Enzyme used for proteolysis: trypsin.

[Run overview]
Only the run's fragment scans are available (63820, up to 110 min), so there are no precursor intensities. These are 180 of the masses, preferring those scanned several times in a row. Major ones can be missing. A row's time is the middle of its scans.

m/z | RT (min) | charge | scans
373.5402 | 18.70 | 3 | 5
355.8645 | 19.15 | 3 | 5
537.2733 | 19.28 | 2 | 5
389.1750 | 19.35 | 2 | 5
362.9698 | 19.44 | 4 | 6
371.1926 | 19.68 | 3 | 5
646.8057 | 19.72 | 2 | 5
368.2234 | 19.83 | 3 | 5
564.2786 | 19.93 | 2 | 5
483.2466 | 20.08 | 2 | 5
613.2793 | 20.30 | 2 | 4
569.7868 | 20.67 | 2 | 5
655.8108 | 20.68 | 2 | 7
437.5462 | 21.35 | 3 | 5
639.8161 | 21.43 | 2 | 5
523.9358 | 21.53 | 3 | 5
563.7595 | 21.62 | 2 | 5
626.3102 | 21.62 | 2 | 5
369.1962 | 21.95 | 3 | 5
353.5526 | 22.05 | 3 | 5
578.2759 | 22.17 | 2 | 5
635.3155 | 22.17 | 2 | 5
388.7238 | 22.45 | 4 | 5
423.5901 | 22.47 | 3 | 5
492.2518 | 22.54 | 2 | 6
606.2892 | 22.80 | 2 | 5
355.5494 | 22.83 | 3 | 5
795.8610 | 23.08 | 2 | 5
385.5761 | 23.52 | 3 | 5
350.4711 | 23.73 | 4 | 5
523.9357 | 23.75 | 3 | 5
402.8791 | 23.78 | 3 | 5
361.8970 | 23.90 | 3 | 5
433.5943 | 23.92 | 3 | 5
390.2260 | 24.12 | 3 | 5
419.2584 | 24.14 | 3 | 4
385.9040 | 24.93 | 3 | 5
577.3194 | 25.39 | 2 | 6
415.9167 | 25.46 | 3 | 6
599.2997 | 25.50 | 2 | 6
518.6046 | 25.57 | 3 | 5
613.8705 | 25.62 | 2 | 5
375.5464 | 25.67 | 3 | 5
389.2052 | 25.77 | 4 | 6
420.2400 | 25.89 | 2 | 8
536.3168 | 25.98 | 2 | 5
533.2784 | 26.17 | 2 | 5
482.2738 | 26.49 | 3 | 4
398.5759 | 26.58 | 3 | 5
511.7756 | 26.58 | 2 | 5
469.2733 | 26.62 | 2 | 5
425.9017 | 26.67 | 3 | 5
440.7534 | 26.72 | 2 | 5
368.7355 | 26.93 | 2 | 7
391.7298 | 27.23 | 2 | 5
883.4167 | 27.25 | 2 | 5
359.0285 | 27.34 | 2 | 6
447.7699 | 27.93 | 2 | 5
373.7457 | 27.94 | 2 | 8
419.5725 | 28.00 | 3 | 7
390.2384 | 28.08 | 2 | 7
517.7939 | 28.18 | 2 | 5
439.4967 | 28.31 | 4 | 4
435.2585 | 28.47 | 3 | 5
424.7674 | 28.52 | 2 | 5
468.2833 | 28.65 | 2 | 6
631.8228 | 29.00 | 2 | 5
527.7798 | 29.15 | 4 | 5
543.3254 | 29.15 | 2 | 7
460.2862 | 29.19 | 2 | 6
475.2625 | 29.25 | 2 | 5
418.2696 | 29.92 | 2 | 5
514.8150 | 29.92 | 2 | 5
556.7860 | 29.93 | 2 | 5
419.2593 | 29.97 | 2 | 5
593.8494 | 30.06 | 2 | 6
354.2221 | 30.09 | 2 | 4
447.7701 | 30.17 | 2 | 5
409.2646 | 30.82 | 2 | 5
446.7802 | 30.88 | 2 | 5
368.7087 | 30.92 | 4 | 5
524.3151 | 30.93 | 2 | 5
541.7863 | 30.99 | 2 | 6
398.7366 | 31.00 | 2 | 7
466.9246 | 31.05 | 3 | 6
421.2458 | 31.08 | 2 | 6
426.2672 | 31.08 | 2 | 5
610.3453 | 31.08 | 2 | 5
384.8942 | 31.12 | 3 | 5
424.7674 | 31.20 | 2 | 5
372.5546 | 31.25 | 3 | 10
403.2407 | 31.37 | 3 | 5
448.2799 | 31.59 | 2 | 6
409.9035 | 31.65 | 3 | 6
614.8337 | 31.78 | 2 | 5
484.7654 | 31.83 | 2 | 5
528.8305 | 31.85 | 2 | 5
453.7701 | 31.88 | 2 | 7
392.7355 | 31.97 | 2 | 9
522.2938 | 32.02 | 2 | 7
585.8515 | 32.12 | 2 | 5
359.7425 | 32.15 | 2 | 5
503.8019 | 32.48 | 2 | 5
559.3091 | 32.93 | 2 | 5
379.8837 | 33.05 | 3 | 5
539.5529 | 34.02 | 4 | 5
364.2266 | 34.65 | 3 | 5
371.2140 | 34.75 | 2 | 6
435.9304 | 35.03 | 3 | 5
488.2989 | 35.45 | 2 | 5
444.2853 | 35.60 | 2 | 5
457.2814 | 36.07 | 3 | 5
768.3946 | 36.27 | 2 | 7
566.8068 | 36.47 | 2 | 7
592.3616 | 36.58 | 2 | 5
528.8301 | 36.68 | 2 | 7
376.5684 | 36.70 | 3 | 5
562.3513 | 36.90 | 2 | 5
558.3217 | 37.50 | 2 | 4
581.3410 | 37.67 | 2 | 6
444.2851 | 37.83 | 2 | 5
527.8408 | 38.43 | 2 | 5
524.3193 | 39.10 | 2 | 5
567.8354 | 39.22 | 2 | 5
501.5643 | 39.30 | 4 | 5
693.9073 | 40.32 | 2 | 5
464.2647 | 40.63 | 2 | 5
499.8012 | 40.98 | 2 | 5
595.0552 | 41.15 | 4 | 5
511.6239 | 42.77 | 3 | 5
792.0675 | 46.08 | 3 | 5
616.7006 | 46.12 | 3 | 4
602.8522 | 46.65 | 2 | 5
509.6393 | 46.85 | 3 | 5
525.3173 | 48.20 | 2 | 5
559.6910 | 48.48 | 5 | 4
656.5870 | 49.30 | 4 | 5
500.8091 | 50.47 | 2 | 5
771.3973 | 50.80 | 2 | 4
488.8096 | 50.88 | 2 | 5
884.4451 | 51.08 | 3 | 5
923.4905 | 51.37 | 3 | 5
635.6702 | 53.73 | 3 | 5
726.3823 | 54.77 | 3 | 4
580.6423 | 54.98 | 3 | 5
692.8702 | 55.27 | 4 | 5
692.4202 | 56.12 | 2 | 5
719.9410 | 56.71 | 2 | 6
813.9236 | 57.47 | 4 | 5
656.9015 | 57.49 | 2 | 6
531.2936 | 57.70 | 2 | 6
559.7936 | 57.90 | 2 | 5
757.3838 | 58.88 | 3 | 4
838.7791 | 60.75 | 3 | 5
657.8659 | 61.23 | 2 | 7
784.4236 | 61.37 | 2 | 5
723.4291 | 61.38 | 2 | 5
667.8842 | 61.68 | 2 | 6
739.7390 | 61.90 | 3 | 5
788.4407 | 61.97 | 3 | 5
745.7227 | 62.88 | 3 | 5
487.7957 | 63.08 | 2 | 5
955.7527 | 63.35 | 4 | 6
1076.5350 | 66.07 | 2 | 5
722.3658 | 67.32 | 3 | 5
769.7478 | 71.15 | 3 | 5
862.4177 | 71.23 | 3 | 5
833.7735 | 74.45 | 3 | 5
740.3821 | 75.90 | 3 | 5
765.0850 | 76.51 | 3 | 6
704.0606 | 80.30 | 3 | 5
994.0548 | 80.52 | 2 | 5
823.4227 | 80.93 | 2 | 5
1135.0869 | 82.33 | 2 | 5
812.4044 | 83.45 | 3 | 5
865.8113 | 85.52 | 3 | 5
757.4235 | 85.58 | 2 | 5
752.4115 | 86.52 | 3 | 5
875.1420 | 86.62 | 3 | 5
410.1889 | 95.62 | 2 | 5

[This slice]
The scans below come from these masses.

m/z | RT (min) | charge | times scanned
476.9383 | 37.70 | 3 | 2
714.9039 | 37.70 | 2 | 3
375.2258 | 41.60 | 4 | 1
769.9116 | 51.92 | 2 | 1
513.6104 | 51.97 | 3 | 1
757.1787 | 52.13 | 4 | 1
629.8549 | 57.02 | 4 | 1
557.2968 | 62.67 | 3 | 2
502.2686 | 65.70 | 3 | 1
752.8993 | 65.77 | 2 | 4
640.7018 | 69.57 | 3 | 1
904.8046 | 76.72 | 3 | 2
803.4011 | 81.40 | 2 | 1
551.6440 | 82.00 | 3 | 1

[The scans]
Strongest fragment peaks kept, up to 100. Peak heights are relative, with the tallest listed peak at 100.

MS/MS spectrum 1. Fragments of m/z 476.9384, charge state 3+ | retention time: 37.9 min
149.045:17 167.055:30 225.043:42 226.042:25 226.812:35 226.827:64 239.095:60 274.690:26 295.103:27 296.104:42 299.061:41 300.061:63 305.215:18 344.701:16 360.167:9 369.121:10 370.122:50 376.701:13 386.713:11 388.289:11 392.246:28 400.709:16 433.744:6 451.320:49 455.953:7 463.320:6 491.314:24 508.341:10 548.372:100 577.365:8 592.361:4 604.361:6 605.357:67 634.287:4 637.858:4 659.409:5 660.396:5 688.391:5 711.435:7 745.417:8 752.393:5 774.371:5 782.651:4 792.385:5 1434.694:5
Peptide candidates:
  (tmtpro)-SVNM(ox)EPK(tmtpro) [0.99]
Fragment matches:
mz,ion
274.690,y2^2+
305.215,tag ion
392.246,b1
451.320,y1
463.320,a2
491.314,b2
548.372,y2
577.365,a3
605.357,b3
659.409,y3-H2O
688.391,b4-CH4SO
752.393,b4

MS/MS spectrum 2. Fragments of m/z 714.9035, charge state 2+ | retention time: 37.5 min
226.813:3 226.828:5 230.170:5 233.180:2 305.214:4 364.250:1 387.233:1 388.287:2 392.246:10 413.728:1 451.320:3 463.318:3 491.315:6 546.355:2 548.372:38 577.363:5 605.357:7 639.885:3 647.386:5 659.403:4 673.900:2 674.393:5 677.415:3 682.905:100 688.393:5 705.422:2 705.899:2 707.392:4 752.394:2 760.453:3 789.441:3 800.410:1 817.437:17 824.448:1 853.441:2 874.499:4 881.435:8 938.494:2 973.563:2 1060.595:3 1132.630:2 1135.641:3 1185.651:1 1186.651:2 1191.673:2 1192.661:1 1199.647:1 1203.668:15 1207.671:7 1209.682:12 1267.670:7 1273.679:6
Same neutral mass as scan 1, in a different charge state and at about the same time. The peaks in common include scan 1's b1, b2, b3, b4, y1 and y2.
Peptide candidates:
  (tmtpro)-SVNM(ox)EPK(tmtpro) [0.99]
Fragment matches:
mz,ion
305.214,tag ion
364.250,a1
392.246,b1
451.320,y1
463.318,a2
491.315,b2
548.372,y2
577.363,a3
605.357,b3
659.403,y3-H2O
677.415,y3
682.905,precursor-CH4SO^2+
688.393,b4-CH4SO
705.899,precursor-H2O^2+
752.394,b4
760.453,y4-CH4SO
817.437,b5-CH4SO
824.448,y4
853.441,a5
874.499,y5-CH4SO
881.435,b5
938.494,y5
973.563,y6-CH4SO

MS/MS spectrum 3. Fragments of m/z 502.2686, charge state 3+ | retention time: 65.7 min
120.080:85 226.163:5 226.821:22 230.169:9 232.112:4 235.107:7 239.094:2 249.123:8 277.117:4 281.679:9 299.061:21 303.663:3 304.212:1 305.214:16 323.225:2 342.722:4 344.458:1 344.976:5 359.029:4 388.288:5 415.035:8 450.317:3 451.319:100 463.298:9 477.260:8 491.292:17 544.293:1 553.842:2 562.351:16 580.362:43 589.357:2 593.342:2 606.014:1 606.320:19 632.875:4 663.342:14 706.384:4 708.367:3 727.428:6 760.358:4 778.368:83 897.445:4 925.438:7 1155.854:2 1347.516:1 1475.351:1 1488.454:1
Peptide candidates:
  (tmtpro)-WDGDFEK(tmtpro) [0.99]
Fragment matches:
mz,ion
120.080,immonium F
226.163,y1^2+
249.123,FE-CO internal
277.117,FE internal
281.679,y2-H2O^2+
305.214,tag ion
451.319,y1
463.298,a1
491.292,b1
562.351,y2-H2O
580.362,y2
606.320,b2
663.342,b3
727.428,y3
760.358,b4-H2O
778.368,b4
897.445,a5
925.438,b5

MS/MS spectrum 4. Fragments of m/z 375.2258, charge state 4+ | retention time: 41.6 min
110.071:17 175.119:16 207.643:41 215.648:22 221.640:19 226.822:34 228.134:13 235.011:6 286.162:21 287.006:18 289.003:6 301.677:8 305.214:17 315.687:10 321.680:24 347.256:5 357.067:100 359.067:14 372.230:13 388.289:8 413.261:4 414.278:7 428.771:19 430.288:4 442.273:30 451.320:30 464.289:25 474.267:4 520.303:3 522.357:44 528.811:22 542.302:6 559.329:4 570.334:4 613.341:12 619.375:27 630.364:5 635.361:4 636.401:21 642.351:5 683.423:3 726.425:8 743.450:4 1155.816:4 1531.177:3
Peptide candidates:
  (tmtpro)-HEALIAEVRR [0.99]
Fragment matches:
mz,ion
110.071,immonium H
175.119,y1
215.648,y3^2+
221.640,b1^2+
286.162,b2^2+
305.214,tag ion
315.687,y5^2+
321.680,b3^2+
372.230,y6^2+
413.261,y3-NH3
414.278,a1
428.771,y7^2+
430.288,y3
442.273,b1
464.289,y8^2+
528.811,y9^2+
542.302,y4-NH3
559.329,y4
613.341,y5-NH3
630.364,y5
642.351,b3
726.425,y6-NH3
743.450,y6

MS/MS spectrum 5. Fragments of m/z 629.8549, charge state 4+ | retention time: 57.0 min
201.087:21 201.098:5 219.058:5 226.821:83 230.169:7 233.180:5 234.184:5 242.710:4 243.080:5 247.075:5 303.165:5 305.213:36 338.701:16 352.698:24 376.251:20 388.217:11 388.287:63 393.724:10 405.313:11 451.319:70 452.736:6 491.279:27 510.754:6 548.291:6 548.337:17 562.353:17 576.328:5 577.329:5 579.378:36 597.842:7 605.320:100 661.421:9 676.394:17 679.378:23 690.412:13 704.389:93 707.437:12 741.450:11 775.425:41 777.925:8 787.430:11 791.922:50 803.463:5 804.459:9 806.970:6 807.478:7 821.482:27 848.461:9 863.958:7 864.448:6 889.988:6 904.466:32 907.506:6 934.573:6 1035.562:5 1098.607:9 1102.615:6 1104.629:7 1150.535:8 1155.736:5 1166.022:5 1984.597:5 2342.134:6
Peptide candidates:
  (tmtpro)-AN(deam)GGVAEMDK(tmtpro)INQQK(tmtpro) [0.99]
Fragment matches:
mz,ion
201.087,AE internal
247.075,MD internal
305.213,tag ion
376.251,b1
451.319,y1
491.279,b2
548.337,DK(tmtpro) internal
562.353,y2-NH3
577.329,a4
579.378,y2
605.320,b4
661.421,DK(tmtpro)I internal
676.394,a5
679.378,MDK(tmtpro) internal
690.412,y3-NH3
704.389,b5
707.437,y3
741.450,y7^2+
775.425,b6
791.922,b10^2+
803.463,y4-H2O
804.459,y4-NH3
806.970,y8^2+
807.478,y8^2+ 13C
821.482,y4
848.461,b11^2+
904.466,b7
1150.535,b9

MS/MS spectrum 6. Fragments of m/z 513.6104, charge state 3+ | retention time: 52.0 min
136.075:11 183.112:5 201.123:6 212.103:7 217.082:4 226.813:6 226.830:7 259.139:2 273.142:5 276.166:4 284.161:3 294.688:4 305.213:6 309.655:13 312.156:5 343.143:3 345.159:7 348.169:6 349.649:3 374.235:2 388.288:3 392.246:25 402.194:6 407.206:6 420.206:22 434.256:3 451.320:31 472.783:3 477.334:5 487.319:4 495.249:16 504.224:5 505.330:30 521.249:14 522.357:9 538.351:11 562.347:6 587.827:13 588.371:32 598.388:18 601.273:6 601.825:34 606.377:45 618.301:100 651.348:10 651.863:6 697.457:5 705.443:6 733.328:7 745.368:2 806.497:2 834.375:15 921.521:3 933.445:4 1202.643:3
Peptide candidates:
  (tmtpro)-SITVTDPNMTR [0.99]
Fragment matches:
mz,ion
183.112,TV-H2O internal
201.123,TV internal
212.103,PN internal
217.082,TD internal
259.139,y2-NH3
276.166,y2
305.213,tag ion
309.655,y5^2+
343.143,PNM internal
392.246,b1
407.206,y3
477.334,a2
487.319,b2-H2O
504.224,y4-NH3
505.330,b2
521.249,y4
588.371,b3-H2O
601.273,y5-NH3
606.377,b3
618.301,y5
705.443,b4
733.328,y6
806.497,b5
834.375,y7
921.521,b6
933.445,y8

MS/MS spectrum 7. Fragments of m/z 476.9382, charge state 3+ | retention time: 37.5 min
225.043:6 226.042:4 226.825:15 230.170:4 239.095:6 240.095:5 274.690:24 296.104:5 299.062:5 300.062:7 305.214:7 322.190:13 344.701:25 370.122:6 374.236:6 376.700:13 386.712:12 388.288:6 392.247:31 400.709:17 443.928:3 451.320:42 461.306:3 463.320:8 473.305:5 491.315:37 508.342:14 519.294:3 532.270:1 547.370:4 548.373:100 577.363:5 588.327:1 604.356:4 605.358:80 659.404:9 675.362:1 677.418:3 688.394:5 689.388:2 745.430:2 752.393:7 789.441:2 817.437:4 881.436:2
Same neutral mass as scan 2, in a different charge state and at about the same time. Recurring here: scan 2's b1, b2, b3, b4, b5, y1, y2 and y3.
Peptide candidates:
  (tmtpro)-SVNM(ox)EPK(tmtpro) [0.99]
Fragment matches:
mz,ion
274.690,y2^2+
305.214,tag ion
392.247,b1
451.320,y1
463.320,a2
473.305,b2-H2O
491.315,b2
548.373,y2
577.363,a3
588.327,b3-NH3
605.358,b3
659.404,y3-H2O
677.418,y3
688.394,b4-CH4SO
752.393,b4
817.437,b5-CH4SO
881.436,b5

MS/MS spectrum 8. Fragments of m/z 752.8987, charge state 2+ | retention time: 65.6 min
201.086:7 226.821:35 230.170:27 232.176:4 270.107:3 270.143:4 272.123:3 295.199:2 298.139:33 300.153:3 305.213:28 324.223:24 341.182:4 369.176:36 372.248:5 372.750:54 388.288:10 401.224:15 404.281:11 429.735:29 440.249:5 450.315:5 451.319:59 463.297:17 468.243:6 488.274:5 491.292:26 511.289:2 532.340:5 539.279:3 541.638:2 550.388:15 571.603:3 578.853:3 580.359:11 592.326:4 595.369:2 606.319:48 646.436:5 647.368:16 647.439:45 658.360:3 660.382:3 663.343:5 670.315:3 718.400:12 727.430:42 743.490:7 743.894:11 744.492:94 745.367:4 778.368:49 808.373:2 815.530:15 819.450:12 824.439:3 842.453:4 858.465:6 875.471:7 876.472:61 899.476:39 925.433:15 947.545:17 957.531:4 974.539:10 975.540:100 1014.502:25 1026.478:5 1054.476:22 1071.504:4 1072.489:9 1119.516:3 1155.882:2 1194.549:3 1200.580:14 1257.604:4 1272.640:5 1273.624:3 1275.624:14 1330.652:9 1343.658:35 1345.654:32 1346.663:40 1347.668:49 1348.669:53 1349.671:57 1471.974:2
The same neutral mass as scan 3, at another charge and at about the same time. Recurring here: scan 3's b1, b2, b3, b4, b5, y1, y2 and y3.
Peptide candidates:
  (tmtpro)-WDGDFEK(tmtpro) [0.99]
Fragment matches:
mz,ion
305.213,tag ion
451.319,y1
463.297,a1
491.292,b1
580.359,y2
606.319,b2
663.343,b3
727.430,y3
743.894,precursor-H2O^2+
778.368,b4
824.439,y4-H2O
842.453,y4
899.476,y5
925.433,b5
1014.502,y6
1026.478,a6
1054.476,b6
Likely interfering peptide: (tmtpro)-VQDATGVPAEAVAPPVK(tmtpro) [z=3] - b2 532.340, y2 550.388, b3 647.368, y3 647.439, b4 718.400, y4 744.492, y5 815.530, b5 819.450, b6 876.472, b7 975.540

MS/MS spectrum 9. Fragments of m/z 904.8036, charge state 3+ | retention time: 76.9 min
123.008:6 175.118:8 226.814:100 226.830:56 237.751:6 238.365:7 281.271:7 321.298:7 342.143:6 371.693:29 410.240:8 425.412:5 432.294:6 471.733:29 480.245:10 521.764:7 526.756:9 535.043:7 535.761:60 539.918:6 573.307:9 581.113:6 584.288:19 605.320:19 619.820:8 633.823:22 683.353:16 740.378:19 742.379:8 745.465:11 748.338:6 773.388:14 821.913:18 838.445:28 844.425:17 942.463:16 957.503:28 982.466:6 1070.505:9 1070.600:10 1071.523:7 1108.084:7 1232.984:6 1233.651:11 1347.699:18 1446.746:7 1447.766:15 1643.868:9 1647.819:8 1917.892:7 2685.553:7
Peptide candidates:
  (tmtpro)-NADHAEQPVVNYLLAAEAAQQR [0.99]
Fragment matches:
mz,ion
175.118,y1
371.693,b4^2+
410.240,PVVN internal
471.733,b6^2+
526.756,b7-H2O^2+
535.761,b7^2+
573.307,y5
584.288,b8^2+
605.320,b3
633.823,b9^2+
683.353,b10^2+
740.378,b11^2+
742.379,b4
773.388,y7
821.913,b12^2+
844.425,y8
942.463,b6
957.503,y9
1070.600,y10
1233.651,y11
1347.699,y12

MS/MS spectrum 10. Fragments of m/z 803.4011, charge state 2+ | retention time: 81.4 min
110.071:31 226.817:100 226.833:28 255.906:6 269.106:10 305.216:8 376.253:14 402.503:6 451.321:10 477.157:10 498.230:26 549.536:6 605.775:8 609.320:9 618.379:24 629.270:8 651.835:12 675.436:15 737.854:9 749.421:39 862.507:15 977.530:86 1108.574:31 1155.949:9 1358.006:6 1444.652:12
Peptide candidates:
  (tmtpro)-ALEMIDMHGGDL [0.99]
Fragment matches:
mz,ion
110.071,immonium H
269.106,MH internal
305.216,tag ion
376.253,b1
498.230,y5
618.379,b3
629.270,y6
651.835,b9^2+
737.854,b11^2+
749.421,b4
862.507,b5
977.530,b6
1108.574,b7

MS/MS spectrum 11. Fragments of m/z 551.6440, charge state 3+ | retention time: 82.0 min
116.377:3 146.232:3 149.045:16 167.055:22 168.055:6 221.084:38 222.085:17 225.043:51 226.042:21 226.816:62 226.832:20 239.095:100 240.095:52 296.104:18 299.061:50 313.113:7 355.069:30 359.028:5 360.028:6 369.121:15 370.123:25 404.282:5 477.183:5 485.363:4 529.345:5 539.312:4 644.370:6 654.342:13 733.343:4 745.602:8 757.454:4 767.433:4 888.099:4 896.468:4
Peptide candidates:
  (tmtpro)-YADLELDLIQR [0.90]
Fragment matches:
mz,ion
529.345,y4
539.312,b2
644.370,y5
654.342,b3
757.454,y6
767.433,b4
896.468,b5

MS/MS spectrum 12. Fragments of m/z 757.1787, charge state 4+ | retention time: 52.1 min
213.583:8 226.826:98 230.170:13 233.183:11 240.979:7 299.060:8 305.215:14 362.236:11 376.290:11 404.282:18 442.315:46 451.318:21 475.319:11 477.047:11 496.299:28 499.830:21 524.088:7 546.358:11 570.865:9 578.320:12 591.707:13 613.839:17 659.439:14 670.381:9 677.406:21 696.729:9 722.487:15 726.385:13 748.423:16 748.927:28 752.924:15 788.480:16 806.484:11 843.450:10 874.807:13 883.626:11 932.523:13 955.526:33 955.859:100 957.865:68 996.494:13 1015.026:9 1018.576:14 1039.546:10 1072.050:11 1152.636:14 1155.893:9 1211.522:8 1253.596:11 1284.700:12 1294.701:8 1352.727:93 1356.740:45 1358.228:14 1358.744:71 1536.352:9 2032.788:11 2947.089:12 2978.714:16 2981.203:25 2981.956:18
Peptide candidates:
  (tmtpro)-VYGGEADAADK(tmtpro)AEAAN(deam)K(tmtpro)K(tmtpro) [0.90]
Fragment matches:
mz,ion
305.215,tag ion
376.290,a1
404.282,b1
442.315,y2^2+
451.318,y1
499.830,y3^2+
570.865,y5^2+
591.707,y8^3+
677.406,y11^3+
752.924,precursor-NH3^4+
843.450,b11^2+
874.807,y17^3+
883.626,y2
996.494,b7
1072.050,b16^2+
1253.596,b10

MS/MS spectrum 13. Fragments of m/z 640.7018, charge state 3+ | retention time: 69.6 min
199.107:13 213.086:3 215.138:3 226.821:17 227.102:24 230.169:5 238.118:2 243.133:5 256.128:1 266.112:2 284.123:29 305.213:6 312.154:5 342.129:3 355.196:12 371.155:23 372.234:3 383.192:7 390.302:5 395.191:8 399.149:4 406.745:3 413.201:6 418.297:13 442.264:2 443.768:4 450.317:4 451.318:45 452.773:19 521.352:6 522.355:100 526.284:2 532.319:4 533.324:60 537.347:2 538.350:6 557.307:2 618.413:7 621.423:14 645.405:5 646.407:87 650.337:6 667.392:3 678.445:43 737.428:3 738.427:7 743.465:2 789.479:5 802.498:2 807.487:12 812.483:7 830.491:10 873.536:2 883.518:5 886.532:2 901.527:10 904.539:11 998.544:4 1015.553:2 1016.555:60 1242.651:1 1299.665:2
Peptide candidates:
  (tmtpro)-IDLPSADPEGVAK(tmtpro) [0.99]
Fragment matches:
mz,ion
199.107,PE-CO internal
213.086,DP internal
227.102,PE internal
238.118,PSA-H2O internal
256.128,PSA internal
284.123,ADP internal
305.213,tag ion
342.129,DPE internal
371.155,PSAD internal
383.192,PEGV internal
390.302,a1
399.149,DPEG internal
413.201,DLPS internal
418.297,b1
443.768,y6-H2O^2+
451.318,y1
452.773,y6^2+
522.355,y2
533.324,b2
618.413,a3
621.423,y3
646.407,b3
678.445,y4
743.465,b4
789.479,y5-H2O
802.498,a5
807.487,y5
812.483,b5-H2O
830.491,b5
873.536,a6
883.518,b6-H2O
886.532,y6-H2O
901.527,b6
904.539,y6
998.544,b7-H2O
1016.555,b7
1242.651,b9
1299.665,b10

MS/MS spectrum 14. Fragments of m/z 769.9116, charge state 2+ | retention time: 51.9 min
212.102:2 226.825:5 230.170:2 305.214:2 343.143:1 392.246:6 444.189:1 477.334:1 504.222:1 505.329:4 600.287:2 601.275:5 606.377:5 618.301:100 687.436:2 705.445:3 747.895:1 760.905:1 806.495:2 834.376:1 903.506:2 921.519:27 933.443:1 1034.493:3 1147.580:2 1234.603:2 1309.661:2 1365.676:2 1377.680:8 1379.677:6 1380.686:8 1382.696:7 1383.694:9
Same neutral mass as scan 6, at another charge and at about the same time. The peaks in common include that scan's b2, b3, b4, b5, b6, y5, y7 and y8.
Peptide candidates:
  (tmtpro)-SITVTDPNMTR [0.99]
Fragment matches:
mz,ion
212.102,PN internal
305.214,tag ion
343.143,PNM internal
392.246,b1
444.189,PNMT internal
477.334,a2
504.222,y4-NH3
505.329,b2
600.287,y5-H2O
601.275,y5-NH3
606.377,b3
618.301,y5
687.436,b4-H2O
705.445,b4
760.905,precursor-H2O^2+
806.495,b5
834.376,y7
903.506,b6-H2O
921.519,b6
933.443,y8
1034.493,y9
1147.580,y10

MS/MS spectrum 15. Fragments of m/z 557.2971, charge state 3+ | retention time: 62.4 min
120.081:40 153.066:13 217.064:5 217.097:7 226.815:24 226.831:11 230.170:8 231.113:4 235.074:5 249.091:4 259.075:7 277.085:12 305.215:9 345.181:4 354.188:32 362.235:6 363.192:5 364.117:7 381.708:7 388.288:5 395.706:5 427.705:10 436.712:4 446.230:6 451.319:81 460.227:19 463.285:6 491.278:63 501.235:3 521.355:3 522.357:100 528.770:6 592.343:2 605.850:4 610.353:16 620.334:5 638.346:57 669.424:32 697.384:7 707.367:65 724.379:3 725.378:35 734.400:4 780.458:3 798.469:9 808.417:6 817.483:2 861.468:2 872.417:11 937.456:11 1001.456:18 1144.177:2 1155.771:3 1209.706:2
Peptide candidates:
  (tmtpro)-GEFSM(ox)EFAK(tmtpro) [0.99]
Fragment matches:
mz,ion
120.081,immonium F
217.064,SM(ox)-H2O internal
235.074,SM(ox) internal
249.091,M(ox)E-CO internal
259.075,M(ox)E-H2O internal
277.085,M(ox)E internal
305.215,tag ion
362.235,b1
364.117,SM(ox)E internal
451.319,y1
463.285,a2
491.278,b2
522.357,y2
610.353,a3
620.334,b3-H2O
638.346,b3
669.424,y3
697.384,a4
707.367,b4-H2O
725.378,b4
780.458,y4-H2O
798.469,y4
808.417,b5-CH4SO
872.417,b5
937.456,b6-CH4SO
1001.456,b6

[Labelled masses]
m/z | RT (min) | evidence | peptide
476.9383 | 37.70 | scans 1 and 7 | (tmtpro)-SVNM(ox)EPK(tmtpro)
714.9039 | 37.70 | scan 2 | (tmtpro)-SVNM(ox)EPK(tmtpro)
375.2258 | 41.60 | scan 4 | (tmtpro)-HEALIAEVRR
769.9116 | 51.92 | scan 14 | (tmtpro)-SITVTDPNMTR
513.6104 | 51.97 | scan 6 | (tmtpro)-SITVTDPNMTR
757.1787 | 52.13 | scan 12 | (tmtpro)-VYGGEADAADK(tmtpro)AEAAN(deam)K(tmtpro)K(tmtpro)
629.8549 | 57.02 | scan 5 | (tmtpro)-AN(deam)GGVAEMDK(tmtpro)INQQK(tmtpro)
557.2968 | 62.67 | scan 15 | (tmtpro)-GEFSM(ox)EFAK(tmtpro)
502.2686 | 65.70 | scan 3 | (tmtpro)-WDGDFEK(tmtpro)
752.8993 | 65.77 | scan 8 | (tmtpro)-WDGDFEK(tmtpro)
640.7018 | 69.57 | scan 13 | (tmtpro)-IDLPSADPEGVAK(tmtpro)
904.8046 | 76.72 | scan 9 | (tmtpro)-NADHAEQPVVNYLLAAEAAQQR
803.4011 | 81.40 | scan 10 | (tmtpro)-ALEMIDMHGGDL
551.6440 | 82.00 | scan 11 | (tmtpro)-YADLELDLIQR